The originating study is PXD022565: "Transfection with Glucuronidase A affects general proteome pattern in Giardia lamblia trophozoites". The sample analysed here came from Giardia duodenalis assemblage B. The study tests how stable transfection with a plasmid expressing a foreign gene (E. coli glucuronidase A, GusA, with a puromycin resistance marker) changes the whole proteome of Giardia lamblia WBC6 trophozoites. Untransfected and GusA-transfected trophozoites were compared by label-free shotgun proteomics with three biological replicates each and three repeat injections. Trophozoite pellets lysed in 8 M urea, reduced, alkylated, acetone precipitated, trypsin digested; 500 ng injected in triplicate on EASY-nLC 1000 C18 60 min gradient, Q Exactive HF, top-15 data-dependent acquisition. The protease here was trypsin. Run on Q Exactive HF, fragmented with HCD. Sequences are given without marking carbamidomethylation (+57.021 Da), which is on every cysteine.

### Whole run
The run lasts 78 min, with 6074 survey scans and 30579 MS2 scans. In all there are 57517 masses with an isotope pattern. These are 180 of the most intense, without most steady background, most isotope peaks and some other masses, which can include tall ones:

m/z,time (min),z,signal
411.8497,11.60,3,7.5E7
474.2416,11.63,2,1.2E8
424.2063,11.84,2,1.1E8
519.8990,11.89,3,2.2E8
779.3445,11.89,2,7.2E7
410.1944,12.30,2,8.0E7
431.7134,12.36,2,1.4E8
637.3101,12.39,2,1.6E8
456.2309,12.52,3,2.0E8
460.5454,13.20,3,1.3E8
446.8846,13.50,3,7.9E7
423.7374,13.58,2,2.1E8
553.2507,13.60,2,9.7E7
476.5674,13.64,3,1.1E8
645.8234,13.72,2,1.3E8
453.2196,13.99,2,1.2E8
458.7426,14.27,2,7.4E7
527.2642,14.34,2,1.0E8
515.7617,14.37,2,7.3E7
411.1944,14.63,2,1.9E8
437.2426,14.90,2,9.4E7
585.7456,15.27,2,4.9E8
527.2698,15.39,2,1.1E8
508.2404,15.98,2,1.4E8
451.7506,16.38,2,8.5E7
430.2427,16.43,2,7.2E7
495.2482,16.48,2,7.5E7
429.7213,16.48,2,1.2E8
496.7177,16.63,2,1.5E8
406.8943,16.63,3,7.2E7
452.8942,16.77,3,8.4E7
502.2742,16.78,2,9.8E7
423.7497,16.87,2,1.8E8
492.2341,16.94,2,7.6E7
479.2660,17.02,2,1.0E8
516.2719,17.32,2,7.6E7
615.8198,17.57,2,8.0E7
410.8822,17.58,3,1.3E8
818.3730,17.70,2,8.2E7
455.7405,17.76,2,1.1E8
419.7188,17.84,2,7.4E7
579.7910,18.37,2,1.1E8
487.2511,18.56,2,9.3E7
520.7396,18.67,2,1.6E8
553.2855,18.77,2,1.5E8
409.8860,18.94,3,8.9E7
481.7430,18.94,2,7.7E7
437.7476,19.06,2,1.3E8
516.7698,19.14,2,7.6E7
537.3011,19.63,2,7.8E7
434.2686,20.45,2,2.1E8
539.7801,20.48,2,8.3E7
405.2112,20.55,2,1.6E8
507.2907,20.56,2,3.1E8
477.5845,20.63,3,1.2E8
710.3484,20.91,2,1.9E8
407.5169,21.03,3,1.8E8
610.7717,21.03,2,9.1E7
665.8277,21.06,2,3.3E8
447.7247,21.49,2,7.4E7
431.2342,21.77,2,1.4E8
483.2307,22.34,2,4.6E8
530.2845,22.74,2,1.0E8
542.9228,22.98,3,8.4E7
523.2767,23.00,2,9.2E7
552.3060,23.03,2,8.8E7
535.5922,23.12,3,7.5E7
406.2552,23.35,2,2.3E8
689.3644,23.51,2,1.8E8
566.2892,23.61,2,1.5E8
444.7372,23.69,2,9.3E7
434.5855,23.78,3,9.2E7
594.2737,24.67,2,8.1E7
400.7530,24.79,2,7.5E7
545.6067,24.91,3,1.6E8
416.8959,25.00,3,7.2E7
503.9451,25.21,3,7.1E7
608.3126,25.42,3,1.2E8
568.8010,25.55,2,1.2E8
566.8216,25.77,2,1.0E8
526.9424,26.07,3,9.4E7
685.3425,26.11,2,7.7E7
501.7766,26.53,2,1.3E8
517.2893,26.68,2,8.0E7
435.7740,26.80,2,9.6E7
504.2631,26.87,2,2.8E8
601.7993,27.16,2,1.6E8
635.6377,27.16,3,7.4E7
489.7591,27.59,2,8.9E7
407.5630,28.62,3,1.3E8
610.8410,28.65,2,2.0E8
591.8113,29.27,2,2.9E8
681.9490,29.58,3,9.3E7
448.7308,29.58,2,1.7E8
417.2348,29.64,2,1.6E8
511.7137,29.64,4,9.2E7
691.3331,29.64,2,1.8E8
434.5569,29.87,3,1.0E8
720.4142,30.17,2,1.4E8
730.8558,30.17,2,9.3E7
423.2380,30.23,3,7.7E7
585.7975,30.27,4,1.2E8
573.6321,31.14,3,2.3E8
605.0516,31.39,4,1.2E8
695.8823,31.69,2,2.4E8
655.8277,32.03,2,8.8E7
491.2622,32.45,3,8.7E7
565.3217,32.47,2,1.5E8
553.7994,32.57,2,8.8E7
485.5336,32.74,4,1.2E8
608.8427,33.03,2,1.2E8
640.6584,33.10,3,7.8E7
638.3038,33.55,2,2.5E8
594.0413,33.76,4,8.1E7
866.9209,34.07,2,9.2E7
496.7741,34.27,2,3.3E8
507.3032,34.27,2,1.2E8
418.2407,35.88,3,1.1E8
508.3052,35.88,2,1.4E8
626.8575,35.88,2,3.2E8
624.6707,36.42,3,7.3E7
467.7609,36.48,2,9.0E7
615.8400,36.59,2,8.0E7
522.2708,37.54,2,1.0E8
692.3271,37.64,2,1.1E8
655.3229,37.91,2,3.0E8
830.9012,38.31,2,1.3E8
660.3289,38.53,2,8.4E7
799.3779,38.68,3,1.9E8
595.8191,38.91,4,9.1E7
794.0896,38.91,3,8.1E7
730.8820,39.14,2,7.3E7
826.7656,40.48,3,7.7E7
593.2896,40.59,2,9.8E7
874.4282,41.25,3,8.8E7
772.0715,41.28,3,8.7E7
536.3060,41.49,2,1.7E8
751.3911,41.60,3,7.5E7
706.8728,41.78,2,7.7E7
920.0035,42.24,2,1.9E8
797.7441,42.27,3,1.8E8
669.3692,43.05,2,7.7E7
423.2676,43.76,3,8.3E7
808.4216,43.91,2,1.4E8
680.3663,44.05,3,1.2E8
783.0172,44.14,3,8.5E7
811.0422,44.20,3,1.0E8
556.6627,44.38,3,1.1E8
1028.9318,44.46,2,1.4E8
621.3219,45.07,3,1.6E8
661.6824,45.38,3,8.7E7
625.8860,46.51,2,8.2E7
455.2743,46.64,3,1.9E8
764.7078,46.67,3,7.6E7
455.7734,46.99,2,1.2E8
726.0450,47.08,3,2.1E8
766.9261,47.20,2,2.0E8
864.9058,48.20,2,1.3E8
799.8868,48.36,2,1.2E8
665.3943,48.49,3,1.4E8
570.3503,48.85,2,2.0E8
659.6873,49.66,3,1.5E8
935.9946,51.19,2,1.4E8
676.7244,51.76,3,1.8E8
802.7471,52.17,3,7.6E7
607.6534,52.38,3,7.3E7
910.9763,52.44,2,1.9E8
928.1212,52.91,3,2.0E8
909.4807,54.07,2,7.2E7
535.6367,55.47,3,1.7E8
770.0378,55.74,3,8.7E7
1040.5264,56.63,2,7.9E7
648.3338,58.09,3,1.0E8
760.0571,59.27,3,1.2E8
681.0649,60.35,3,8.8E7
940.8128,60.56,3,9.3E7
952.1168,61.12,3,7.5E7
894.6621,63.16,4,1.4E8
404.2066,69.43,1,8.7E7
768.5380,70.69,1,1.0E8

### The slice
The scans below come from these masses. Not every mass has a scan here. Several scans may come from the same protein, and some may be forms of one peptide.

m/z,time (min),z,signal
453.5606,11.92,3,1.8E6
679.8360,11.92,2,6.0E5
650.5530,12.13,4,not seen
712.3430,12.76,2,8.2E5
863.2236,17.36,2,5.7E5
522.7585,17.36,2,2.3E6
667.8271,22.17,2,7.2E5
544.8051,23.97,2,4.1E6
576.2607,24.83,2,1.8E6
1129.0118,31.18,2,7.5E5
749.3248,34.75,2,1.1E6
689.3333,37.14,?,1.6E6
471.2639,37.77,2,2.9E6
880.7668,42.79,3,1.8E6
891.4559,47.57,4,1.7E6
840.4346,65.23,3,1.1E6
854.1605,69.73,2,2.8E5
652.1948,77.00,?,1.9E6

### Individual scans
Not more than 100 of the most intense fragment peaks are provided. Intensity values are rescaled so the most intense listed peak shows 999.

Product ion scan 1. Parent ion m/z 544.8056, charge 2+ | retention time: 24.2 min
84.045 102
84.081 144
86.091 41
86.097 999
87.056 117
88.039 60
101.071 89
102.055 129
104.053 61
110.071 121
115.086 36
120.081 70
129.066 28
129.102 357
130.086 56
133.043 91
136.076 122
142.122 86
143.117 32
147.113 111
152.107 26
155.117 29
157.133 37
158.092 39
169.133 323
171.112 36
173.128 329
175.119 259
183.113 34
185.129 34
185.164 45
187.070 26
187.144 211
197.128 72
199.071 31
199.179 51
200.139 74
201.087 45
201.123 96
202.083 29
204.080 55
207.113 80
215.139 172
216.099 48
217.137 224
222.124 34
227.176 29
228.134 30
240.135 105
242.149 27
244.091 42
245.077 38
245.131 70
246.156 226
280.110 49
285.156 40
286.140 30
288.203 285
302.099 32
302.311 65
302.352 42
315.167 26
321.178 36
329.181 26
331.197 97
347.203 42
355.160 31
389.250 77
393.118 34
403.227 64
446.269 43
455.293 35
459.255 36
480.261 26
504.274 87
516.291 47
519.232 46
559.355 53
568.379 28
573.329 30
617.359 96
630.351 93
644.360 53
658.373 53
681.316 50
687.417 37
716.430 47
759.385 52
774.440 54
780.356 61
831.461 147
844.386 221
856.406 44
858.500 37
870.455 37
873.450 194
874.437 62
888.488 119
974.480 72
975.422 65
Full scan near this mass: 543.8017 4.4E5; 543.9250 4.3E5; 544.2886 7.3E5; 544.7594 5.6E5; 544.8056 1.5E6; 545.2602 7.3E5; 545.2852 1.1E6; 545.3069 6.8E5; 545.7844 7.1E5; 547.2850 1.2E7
Interpreted peaks:
ion	m/z
immonium Q-NH3	84.045
immonium L/I	86.097
immonium N	87.056
immonium Q	101.071
y1-NH3	158.092
a2	173.128
y1	175.119
b2-H2O	183.113
b2	201.123
y2	246.156
b3	315.167
internal-SQL	329.181
y3	347.203
y4	446.269
y5	559.355
y6	687.417
y7	774.440
y8	888.488
Peptide: SLNSQLVTAR
Confidence: 99%
Other contenders: none close

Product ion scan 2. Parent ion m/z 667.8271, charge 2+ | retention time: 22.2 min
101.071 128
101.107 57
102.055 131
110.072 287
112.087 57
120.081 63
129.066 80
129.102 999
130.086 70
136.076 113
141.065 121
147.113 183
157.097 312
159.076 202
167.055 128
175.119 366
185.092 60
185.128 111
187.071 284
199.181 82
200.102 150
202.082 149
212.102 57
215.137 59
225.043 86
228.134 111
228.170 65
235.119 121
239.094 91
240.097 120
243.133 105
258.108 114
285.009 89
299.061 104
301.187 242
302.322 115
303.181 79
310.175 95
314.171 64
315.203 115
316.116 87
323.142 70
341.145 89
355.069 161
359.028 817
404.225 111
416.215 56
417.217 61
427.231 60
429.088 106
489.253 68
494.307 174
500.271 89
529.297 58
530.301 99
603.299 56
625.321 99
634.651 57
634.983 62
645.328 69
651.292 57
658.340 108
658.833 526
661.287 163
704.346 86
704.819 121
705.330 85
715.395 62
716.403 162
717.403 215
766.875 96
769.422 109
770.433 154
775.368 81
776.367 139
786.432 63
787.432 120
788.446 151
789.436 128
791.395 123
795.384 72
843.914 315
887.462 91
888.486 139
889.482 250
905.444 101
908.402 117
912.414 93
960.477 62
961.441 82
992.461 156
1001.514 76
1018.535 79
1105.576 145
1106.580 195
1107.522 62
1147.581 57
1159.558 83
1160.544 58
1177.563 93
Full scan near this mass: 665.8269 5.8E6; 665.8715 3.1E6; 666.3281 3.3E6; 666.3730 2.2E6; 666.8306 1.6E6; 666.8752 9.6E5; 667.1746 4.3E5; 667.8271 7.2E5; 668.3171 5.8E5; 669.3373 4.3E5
Interpreted peaks: -
Peptide: no confident match

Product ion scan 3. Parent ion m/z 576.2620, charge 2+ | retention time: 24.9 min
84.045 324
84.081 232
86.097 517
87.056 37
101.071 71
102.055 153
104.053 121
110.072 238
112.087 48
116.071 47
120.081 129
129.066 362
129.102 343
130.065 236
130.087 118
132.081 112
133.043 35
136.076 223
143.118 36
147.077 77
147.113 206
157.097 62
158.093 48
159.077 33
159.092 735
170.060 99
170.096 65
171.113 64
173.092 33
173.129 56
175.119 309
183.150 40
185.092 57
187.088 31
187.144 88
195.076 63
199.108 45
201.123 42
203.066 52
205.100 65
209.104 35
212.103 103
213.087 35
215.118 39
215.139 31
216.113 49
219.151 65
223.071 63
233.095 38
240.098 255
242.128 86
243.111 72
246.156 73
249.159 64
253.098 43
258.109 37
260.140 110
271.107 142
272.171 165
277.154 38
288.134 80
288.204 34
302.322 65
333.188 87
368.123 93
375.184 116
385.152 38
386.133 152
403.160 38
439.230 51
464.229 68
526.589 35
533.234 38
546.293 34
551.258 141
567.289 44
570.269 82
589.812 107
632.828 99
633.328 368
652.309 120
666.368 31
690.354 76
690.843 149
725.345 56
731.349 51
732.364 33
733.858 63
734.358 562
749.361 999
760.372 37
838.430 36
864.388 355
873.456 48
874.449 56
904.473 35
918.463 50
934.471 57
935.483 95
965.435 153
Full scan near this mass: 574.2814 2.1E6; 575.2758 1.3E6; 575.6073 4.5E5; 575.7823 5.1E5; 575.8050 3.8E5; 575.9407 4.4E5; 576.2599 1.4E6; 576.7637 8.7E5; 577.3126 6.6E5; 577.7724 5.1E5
Interpreted peaks:
ion	m/z
immonium M	104.053
immonium R-NH3	112.087
y1-NH3	158.093
immonium W	159.092
y1	175.119
y2	246.156
a2	260.140
b2	288.134
y3	333.188
y7²⁺	375.184
b3-H2O	385.152
b3	403.160
y4	464.229
y5	551.258
y6	652.309
y7-H2O	731.349
y7	749.361
y8	864.388
y9	965.435
Peptide: WTDPTSMSAR
Confidence: 99%
Other contenders: none close

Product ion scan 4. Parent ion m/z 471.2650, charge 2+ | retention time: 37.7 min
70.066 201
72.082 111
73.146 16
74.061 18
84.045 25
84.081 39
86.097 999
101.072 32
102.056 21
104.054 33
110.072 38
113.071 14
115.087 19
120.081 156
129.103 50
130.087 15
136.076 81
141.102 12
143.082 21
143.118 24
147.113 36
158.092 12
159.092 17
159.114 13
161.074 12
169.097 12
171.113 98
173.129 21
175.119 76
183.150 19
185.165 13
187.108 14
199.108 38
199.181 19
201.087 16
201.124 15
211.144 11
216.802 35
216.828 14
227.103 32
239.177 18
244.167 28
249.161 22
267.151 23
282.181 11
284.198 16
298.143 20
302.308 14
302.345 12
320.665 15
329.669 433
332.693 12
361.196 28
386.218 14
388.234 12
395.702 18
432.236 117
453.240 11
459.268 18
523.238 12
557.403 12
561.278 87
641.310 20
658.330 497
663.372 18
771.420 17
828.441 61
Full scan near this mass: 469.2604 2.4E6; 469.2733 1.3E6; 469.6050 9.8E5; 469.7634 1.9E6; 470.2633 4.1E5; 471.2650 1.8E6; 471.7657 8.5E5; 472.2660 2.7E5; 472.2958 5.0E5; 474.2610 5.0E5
Interpreted peaks:
ion	m/z
immonium P	70.066
immonium E-H2O	84.045
immonium L/I	86.097
immonium E	102.056
a2	143.118
y1-NH3	158.092
immonium W	159.092
b2	171.113
y1	175.119
internal-LP-CO	183.150
internal-PE-CO	199.108
internal-EA	201.087
internal-LP	211.144
internal-PE	227.103
b3	284.198
internal-PEA	298.143
y5-H2O²⁺	320.665
y5²⁺	329.669
y2	361.196
y6²⁺	386.218
y3	432.236
y4	561.278
y5-NH3	641.310
y5	658.330
y6	771.420
y7	828.441
Peptide: LGLPEAWR
Confidence: 99%
Other contenders: none close

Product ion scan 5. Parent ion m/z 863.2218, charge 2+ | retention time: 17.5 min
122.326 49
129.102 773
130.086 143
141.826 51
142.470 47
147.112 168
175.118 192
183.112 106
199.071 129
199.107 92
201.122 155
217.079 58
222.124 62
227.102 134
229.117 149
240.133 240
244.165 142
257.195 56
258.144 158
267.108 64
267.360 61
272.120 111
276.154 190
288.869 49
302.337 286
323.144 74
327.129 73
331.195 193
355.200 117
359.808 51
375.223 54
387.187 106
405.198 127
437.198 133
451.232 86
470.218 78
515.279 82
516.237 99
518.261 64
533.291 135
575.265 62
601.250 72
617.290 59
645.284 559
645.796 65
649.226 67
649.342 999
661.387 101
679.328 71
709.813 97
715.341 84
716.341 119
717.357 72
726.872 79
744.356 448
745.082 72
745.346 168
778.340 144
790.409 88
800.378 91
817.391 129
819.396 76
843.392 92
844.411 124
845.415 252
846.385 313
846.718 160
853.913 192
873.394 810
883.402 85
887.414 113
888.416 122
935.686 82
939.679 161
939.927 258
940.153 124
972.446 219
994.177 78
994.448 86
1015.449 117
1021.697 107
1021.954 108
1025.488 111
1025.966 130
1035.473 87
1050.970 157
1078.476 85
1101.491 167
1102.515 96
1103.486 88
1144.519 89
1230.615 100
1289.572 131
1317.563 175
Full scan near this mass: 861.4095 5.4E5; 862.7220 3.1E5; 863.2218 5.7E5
Interpreted peaks: -
Peptide: no reliable match

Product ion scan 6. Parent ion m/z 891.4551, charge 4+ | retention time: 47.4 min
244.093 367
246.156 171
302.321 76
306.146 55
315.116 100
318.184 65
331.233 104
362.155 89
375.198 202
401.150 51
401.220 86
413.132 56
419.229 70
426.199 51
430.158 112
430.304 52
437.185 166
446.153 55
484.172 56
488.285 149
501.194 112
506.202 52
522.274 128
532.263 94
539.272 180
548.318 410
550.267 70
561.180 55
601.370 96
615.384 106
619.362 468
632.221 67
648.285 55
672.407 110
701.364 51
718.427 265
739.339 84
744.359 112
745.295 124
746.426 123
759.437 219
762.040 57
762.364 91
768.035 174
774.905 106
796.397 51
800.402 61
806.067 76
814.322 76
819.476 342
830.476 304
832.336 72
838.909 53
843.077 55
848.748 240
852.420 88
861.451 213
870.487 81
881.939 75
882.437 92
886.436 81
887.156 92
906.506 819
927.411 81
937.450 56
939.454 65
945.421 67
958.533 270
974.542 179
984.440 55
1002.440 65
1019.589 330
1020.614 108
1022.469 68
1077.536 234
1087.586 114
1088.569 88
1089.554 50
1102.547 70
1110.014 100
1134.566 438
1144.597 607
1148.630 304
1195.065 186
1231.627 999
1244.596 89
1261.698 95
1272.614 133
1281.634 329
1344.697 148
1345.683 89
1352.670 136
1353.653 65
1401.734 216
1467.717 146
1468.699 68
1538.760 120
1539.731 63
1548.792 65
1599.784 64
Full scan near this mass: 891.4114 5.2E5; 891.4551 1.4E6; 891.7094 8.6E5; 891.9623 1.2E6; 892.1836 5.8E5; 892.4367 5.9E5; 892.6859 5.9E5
Interpreted peaks:
ion	m/z
b3	315.116
internal-PGMD	401.150
internal-PQEA	426.199
b4	446.153
y4	548.318
b5	561.180
y5	619.362
b6	632.221
y6	718.427
b21³⁺	744.359
b7	745.295
b22³⁺	768.035
b8-H2O	814.322
y7	819.476
b8	832.336
b24³⁺	848.748
b25³⁺	886.436
y8	906.506
b9-H2O	927.411
b9	945.421
b10-H2O	984.440
b10	1002.440
y9	1019.589
y10	1148.630
y11	1261.698
b24²⁺	1272.614
b15-NH3	1538.760
Peptide: CPGMDAISIGPTIKNPHSPQEALEISTVAPIYR
Confidence: 99%
Other contenders: none close

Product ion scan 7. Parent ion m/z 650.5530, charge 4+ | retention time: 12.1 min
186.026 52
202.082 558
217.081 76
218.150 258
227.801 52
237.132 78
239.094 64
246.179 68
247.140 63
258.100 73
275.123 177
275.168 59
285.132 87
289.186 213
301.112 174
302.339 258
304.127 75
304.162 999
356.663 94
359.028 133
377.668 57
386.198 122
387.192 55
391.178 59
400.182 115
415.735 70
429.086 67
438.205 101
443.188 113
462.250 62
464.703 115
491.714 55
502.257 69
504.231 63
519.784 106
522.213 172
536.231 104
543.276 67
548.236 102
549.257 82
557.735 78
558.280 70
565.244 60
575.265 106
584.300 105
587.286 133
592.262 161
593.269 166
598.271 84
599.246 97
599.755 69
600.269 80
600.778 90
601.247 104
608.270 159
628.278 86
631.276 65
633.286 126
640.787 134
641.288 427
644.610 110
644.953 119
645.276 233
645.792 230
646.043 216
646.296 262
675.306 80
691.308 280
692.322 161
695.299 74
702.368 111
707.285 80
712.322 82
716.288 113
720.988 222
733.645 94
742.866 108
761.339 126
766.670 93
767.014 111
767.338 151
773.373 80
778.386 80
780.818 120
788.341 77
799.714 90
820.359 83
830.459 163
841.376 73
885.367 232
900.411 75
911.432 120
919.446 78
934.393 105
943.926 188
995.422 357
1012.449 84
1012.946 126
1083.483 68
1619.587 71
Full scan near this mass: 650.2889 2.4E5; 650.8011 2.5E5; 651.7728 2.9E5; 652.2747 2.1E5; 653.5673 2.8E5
Interpreted peaks:
ion	m/z
b2	202.082
y2	218.150
y3	289.186
internal-DNA	301.112
b6²⁺	356.663
b7-H2O²⁺	391.178
b7²⁺	400.182
y8²⁺	415.735
b4	438.205
b8²⁺	464.703
y10²⁺	519.784
b9²⁺	522.213
b10²⁺	557.735
b5	575.265
y11²⁺	584.300
b11-H2O²⁺	599.246
b11-NH3²⁺	599.755
b11²⁺	608.270
p-H2O⁴⁺	645.792
p-NH3⁴⁺	646.043
p-NH3⁴⁺ 13C	646.296
y19³⁺	675.306
b6-NH3	695.299
y7	702.368
b13-H2O²⁺	707.285
b6	712.322
b13²⁺	716.288
y20³⁺	720.988
y14²⁺	742.866
y21³⁺	766.670
y15²⁺	778.386
b14²⁺	780.818
y22³⁺	799.714
y8	830.459
y17²⁺	900.411
y18²⁺	943.926
y19²⁺	1012.449
y19²⁺ 13C	1012.946
Peptide: SNVHHHSEDATTDEAHKDNAIAAK isolated at M+1
Confidence: 99%
Other contenders: none close

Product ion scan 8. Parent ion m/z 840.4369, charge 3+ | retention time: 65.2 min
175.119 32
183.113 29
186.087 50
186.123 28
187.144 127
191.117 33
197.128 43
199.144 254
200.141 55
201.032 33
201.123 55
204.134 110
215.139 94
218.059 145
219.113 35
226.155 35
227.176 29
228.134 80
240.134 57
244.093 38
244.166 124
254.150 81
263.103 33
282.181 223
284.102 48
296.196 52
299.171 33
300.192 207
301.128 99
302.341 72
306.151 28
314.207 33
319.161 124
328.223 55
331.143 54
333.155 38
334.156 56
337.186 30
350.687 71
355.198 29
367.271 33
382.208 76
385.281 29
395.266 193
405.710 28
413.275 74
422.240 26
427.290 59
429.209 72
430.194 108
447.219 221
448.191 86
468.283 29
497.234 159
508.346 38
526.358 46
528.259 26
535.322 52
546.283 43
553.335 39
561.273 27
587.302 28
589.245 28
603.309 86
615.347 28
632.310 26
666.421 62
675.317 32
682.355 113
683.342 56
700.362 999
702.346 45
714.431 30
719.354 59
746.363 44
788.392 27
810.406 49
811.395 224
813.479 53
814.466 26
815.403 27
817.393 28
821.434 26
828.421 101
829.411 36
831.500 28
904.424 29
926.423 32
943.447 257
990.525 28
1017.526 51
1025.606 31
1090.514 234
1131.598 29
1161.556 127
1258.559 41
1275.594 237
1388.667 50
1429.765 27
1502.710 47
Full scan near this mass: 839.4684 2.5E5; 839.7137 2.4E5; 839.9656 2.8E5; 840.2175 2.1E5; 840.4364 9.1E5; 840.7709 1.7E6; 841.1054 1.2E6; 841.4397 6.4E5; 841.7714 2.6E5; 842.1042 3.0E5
Interpreted peaks:
ion	m/z
internal-VT-H2O	183.113
internal-NA	186.087
y2-H2O	186.123
internal-TI-CO	187.144
internal-AF-CO	191.117
internal-TI-H2O	197.128
b2	199.144
internal-NI-CO	200.141
internal-VT	201.123
y2	204.134
internal-TI	215.139
internal-AF	219.113
internal-IL	227.176
internal-NI	228.134
internal-DQ	244.093
internal-PGV	254.150
internal-FD	263.103
b3-H2O	282.181
internal-VTI-H2O	296.196
internal-INA	299.171
b3	300.192
internal-WN	301.128
internal-VTI	314.207
y3	319.161
internal-TIL	328.223
internal-NAF	333.155
internal-FW	334.156
y7²⁺	350.687
internal-QPGV	382.208
a4	385.281
b4-H2O	395.266
y8-H2O²⁺	405.710
b4	413.275
internal-VTIL	427.290
y4-H2O	429.209
y4-NH3	430.194
y4	447.219
internal-PGVQD	497.234
b5-H2O	508.346
b5	526.358
internal-WNIN	528.259
y5	546.283
y6	603.309
b7-H2O	666.421
y7-H2O	682.355
y7-NH3	683.342
y7	700.362
y8-H2O	810.406
y8-NH3	811.395
b8-H2O	813.479
y8	828.421
b8	831.500
y9-NH3	926.423
y9	943.447
y10	1090.514
y11	1161.556
y12-NH3	1258.559
y12	1275.594
y13	1388.667
b13	1429.765
y14	1502.710
Peptide: VVTILSAFWNINAFDQPGVQDGK
Confidence: 99%
Other contenders: none close

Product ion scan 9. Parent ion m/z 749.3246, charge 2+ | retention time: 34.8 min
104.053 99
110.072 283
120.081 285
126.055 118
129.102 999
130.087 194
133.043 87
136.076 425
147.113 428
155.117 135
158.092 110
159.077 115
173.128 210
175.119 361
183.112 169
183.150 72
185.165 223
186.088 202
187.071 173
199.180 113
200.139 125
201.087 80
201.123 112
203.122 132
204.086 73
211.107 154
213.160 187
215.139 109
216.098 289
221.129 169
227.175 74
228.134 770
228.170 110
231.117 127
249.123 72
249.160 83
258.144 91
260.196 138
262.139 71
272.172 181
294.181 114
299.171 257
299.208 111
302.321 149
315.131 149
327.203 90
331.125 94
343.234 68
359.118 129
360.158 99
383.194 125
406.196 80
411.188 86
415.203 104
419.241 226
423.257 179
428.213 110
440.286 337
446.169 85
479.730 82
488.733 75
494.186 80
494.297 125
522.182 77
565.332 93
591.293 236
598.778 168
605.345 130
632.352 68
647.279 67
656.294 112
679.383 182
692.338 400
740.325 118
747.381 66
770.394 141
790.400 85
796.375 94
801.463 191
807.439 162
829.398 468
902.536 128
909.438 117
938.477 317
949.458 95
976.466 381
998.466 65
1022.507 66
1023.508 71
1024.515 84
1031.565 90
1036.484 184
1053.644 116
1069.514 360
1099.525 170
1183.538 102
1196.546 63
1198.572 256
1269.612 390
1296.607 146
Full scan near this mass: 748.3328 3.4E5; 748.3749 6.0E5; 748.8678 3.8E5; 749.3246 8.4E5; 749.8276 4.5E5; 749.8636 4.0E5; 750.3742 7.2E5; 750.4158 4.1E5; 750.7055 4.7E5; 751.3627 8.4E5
Interpreted peaks:
ion	m/z
immonium M	104.053
immonium H	110.072
immonium F	120.081
immonium Y	136.076
y1-NH3	158.092
a2	159.077
y1	175.119
b2	187.071
a4	331.125
b4	359.118
internal-DLM	360.158
y7-H2O²⁺	406.196
y7²⁺	415.203
y3	419.241
y8-H2O²⁺	479.730
y8²⁺	488.733
a5	494.186
b5	522.182
y5	591.293
y10²⁺	598.778
y11-H2O²⁺	647.279
y11²⁺	656.294
y6	692.338
p-H2O²⁺	740.325
y7	829.398
y8	976.466
y10	1196.546
Peptide: DADGYFHTGDLMR
Confidence: 99%
Other contenders: none close
Looks chimeric with: INAEMMQNAAYIK (2+), giving y1 147.113, b2 228.134, y2 260.196, b3 299.171, y3 423.257, b4 428.213, y4 494.297, y5 565.332, y7 807.439, y8 938.477, y9 1069.514

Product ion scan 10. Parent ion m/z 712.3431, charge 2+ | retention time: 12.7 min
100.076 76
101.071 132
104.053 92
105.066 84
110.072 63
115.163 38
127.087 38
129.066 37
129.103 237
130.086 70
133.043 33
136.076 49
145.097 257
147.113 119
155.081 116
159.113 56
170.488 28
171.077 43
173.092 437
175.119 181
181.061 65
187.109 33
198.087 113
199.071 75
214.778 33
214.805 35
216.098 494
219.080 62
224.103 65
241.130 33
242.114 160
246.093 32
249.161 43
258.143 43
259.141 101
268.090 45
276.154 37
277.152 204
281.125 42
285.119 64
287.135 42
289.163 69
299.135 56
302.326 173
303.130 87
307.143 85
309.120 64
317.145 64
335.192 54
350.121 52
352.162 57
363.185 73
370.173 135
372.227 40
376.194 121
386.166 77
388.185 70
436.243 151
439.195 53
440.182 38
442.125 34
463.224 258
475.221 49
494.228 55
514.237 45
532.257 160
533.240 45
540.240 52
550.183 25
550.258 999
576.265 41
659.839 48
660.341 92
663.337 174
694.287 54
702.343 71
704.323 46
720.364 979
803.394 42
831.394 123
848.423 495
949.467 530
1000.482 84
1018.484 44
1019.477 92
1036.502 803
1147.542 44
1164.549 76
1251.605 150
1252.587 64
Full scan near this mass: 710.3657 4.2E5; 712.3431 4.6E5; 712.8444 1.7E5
Interpreted peaks:
ion	m/z
immonium Q	101.071
a2	145.097
b2-H2O	155.081
b2	173.092
y1	175.119
internal-SQ-H2O	198.087
internal-SQ	216.098
b3-H2O	242.114
internal-GIS	258.143
internal-SQS-H2O	285.119
internal-TQG	287.135
y2	289.163
internal-TSQ-H2O	299.135
internal-SQS	303.130
internal-TSQ	317.145
b4-H2O	370.173
y3	376.194
b4	388.185
y4	463.224
b5	475.221
y5-H2O	532.257
y5-NH3	533.240
y5	550.258
b6	576.265
y6	663.337
y7-H2O	702.343
b7	704.323
y7	720.364
y8-NH3	831.394
y8	848.423
y9	949.467
y10-H2O	1018.484
y10-NH3	1019.477
y10	1036.502
y11-NH3	1147.542
y11	1164.549
y12	1251.605
Peptide: ATSQSTQGISSSNR
Confidence: 99%
Other contenders: none close

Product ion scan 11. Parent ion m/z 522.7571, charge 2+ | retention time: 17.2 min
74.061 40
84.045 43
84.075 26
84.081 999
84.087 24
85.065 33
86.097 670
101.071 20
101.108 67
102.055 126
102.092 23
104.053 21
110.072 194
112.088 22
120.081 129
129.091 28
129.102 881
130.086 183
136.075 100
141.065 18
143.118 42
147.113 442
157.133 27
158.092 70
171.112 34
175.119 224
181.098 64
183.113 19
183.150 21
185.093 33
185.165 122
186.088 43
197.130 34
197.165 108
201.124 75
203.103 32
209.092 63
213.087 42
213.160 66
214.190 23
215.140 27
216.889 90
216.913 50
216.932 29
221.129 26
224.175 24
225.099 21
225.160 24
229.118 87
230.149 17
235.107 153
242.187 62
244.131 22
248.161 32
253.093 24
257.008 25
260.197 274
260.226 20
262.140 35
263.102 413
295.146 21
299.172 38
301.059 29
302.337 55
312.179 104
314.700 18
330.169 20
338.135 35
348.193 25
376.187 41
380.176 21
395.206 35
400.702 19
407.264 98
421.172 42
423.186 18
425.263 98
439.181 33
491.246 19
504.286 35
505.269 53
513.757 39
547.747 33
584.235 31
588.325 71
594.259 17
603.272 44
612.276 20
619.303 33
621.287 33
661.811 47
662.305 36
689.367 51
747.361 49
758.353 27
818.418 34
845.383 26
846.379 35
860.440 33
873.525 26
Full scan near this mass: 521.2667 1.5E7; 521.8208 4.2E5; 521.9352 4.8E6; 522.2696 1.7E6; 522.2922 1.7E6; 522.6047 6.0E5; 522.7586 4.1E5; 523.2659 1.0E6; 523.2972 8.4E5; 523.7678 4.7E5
Interpreted peaks:
ion	m/z
immonium T	74.061
immonium E-H2O	84.045
immonium L/I	86.097
a1	102.055
immonium H	110.072
immonium R-NH3	112.088
immonium Y	136.075
y1-NH3	158.092
y1	175.119
b2-H2O	209.092
y2	312.179
b3-H2O	338.135
y6-H2O²⁺	400.702
y3	425.263
b4-H2O	439.181
p-H2O²⁺	513.757
y4	588.325
y5	689.367
y6	818.418
Peptide: EPETYLHR
Confidence: 99%
Other contenders: none close

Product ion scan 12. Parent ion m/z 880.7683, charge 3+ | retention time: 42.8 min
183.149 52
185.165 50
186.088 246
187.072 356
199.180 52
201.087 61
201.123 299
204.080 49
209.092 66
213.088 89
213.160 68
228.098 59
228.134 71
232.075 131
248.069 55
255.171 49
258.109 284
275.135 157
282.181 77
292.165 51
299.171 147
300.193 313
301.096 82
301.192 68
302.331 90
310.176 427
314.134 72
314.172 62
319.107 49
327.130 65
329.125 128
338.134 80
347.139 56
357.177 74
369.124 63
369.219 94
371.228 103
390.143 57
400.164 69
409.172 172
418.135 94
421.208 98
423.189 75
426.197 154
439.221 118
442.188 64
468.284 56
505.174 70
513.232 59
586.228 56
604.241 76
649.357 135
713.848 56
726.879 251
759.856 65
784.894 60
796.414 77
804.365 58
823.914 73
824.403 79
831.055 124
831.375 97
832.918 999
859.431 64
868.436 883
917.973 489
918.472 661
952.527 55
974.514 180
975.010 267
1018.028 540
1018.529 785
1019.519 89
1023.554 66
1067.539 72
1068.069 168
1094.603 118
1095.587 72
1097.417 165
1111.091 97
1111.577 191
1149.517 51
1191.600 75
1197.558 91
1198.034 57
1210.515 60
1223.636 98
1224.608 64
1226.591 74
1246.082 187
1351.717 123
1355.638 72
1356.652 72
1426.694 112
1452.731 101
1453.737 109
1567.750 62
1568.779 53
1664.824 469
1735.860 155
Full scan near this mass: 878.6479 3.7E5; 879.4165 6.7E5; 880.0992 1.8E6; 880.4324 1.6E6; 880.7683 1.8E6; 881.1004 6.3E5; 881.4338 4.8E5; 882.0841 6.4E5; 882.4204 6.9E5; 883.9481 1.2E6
Interpreted peaks:
ion	m/z
internal-LV-CO	185.165
b2	187.072
internal-EA	201.087
internal-SL	201.123
internal-AC-CO	204.080
internal-PD	213.088
internal-LV	213.160
internal-AC	232.075
internal-CS	248.069
b3	258.109
internal-VSL-H2O	282.181
y2-H2O	292.165
internal-VSL	300.193
internal-ACS-H2O	301.096
y2	310.176
internal-PDT	314.134
internal-ACS	319.107
internal-CSV-H2O	329.125
internal-CSV	347.139
internal-SLVA	371.228
a4	390.143
b4	418.135
y3-H2O	421.208
y3	439.221
b5	505.174
b6-H2O	586.228
b6	604.241
y5	649.357
y13²⁺	726.879
y6	796.414
b8	804.365
y15-H2O²⁺	823.914
y15-NH3²⁺	824.403
y15²⁺	832.918
y16-H2O²⁺	859.431
y16²⁺	868.436
y17²⁺	917.973
y17²⁺ 13C	918.472
y7	952.527
y18²⁺	974.514
y18²⁺ 13C	975.010
y19²⁺	1018.028
y19²⁺ 13C	1018.529
y8	1023.554
y9	1094.603
y21²⁺	1111.091
y10	1223.636
y23²⁺	1226.591
y12	1351.717
y13	1452.731
y13 13C	1453.737
y14	1567.750
y15	1664.824
y16	1735.860
Peptide: GEACSVSLVAPDTGAEAARFPIEYK isolated at M+2
Confidence: 99%
Other contenders: none close

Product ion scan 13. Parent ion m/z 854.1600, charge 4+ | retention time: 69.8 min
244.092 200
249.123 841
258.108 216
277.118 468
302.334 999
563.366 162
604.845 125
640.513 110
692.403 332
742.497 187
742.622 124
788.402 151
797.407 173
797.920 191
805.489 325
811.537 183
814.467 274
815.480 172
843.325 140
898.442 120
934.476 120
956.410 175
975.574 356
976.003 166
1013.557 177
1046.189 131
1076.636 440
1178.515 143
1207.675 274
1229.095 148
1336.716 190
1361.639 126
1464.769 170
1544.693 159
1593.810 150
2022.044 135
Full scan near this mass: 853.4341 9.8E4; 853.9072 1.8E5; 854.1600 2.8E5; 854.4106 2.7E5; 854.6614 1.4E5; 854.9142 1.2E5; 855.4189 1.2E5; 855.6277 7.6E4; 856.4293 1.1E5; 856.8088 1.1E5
Interpreted peaks: -
Peptide: no reliable match

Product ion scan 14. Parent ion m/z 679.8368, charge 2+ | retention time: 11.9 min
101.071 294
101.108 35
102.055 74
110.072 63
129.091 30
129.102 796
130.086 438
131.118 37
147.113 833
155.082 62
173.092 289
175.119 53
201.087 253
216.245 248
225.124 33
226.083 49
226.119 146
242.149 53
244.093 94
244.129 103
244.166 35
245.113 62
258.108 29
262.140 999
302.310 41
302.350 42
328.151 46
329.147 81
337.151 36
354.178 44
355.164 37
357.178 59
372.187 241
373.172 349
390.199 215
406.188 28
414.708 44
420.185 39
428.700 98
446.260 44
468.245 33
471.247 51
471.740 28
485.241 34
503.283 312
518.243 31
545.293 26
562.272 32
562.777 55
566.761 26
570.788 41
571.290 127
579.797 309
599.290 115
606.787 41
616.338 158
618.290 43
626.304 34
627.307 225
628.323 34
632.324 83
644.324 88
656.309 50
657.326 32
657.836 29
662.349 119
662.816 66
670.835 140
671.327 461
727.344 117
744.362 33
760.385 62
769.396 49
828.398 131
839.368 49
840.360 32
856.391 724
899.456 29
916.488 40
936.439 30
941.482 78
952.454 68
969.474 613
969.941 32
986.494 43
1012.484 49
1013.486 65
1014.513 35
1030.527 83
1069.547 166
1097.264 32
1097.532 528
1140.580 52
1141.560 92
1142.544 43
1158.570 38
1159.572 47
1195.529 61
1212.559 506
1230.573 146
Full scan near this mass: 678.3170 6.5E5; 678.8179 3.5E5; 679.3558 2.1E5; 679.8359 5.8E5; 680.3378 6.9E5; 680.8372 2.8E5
Interpreted peaks:
ion	m/z
immonium Q	101.071
immonium K	101.108
immonium E	102.055
y1-H2O	129.102
y1-NH3	130.086
y1	147.113
a2	173.092
b2	201.087
internal-LQ	242.149
internal-QD	244.093
y2-H2O	244.129
y2-NH3	245.113
internal-EQ	258.108
y2	262.140
b3	329.147
internal-LQD	357.178
y3-H2O	372.187
y3-NH3	373.172
y3	390.199
b7-NH3²⁺	420.185
b7²⁺	428.700
b8²⁺	485.241
y4	503.283
y9-H2O²⁺	570.788
y9-NH3²⁺	571.290
y9²⁺	579.797
b5	599.290
b10²⁺	606.787
y5	632.324
y10²⁺	644.324
p-H2O²⁺	670.835
p-NH3²⁺	671.327
b6	727.344
y6	760.385
a7	828.398
b7-NH3	839.368
b7	856.391
y7-NH3	899.456
y7	916.488
a8	941.482
b8-NH3	952.454
b8	969.474
y8	1030.527
b9	1097.532
y9-H2O	1140.580
y9-NH3	1141.560
b10-NH3	1195.529
b10	1212.559
Peptide: AEQNRQELQDK
Confidence: 99%
Other contenders: none close

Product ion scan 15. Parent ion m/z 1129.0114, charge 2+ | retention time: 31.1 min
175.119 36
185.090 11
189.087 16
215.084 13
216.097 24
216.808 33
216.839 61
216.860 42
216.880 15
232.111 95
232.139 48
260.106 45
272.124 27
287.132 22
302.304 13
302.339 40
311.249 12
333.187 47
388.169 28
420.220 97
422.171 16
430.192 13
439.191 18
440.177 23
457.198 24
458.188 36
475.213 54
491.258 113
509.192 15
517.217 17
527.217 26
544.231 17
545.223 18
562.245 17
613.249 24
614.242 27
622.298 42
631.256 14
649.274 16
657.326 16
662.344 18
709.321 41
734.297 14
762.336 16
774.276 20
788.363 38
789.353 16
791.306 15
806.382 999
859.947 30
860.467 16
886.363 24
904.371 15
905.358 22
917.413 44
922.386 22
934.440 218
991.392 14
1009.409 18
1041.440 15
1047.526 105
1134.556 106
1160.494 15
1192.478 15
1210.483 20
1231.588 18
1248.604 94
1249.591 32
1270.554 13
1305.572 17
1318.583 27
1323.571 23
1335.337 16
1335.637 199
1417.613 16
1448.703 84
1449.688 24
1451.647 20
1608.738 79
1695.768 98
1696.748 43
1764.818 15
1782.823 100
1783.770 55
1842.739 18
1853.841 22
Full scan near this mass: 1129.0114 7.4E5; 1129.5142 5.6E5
Interpreted peaks:
ion	m/z
y1	175.119
internal-PS	185.090
b2	189.087
internal-TN	216.097
y2	232.139
b3-H2O	272.124
internal-TNA	287.132
y3	333.187
y4	420.220
b5-H2O	457.198
b5-NH3	458.188
b5	475.213
y5	491.258
b6-H2O	544.231
b6-NH3	545.223
b6	562.245
y6	622.298
b7-H2O	631.256
b7	649.274
y7	709.321
y8-H2O	788.363
y8-NH3	789.353
b8-H2O	791.306
y8	806.382
b9-H2O	904.371
b9-NH3	905.358
y9-NH3	917.413
b9	922.386
y9	934.440
b10	1009.409
y10	1047.526
y11	1134.556
b12-H2O	1192.478
b12	1210.483
y12-NH3	1231.588
y12	1248.604
b13-H2O	1305.572
y13-NH3	1318.583
b13	1323.571
y13	1335.637
y14	1448.703
b14	1451.647
y15	1608.738
y16	1695.768
y17-H2O	1764.818
y17	1782.823
y18	1853.841
Peptide: STTNASSCLSNSLQPSMASTGR
Confidence: 99%
Other contenders: none close

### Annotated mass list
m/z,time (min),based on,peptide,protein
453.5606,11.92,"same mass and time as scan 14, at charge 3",AEQNRQELQDK,-
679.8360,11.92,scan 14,AEQNRQELQDK,-
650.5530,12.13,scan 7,SNVHHHSEDATTDEAHKDNAIAAK isolated at M+1,-
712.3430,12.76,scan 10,ATSQSTQGISSSNR,-
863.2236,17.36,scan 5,no label,-
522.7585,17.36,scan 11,EPETYLHR,-
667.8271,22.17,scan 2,no label,-
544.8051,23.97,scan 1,SLNSQLVTAR,-
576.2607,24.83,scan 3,WTDPTSMSAR,MYG1 protein (A0A132NT40)
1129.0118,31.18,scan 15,STTNASSCLSNSLQPSMASTGR,-
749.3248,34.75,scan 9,DADGYFHTGDLMR,-
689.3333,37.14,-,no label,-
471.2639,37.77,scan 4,LGLPEAWR,MYG1 protein (A0A132NT40)
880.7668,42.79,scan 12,GEACSVSLVAPDTGAEAARFPIEYK isolated at M+2,-
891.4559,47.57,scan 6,CPGMDAISIGPTIKNPHSPQEALEISTVAPIYR,-
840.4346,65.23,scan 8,VVTILSAFWNINAFDQPGVQDGK,-
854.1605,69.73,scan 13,no label,-
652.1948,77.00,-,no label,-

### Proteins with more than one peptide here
- Scans 3 and 4: 2 peptides of MYG1 protein (QR46_2817, A0A132NT40). These scans cover residues 176-185 and 304-311 of its 361 residues.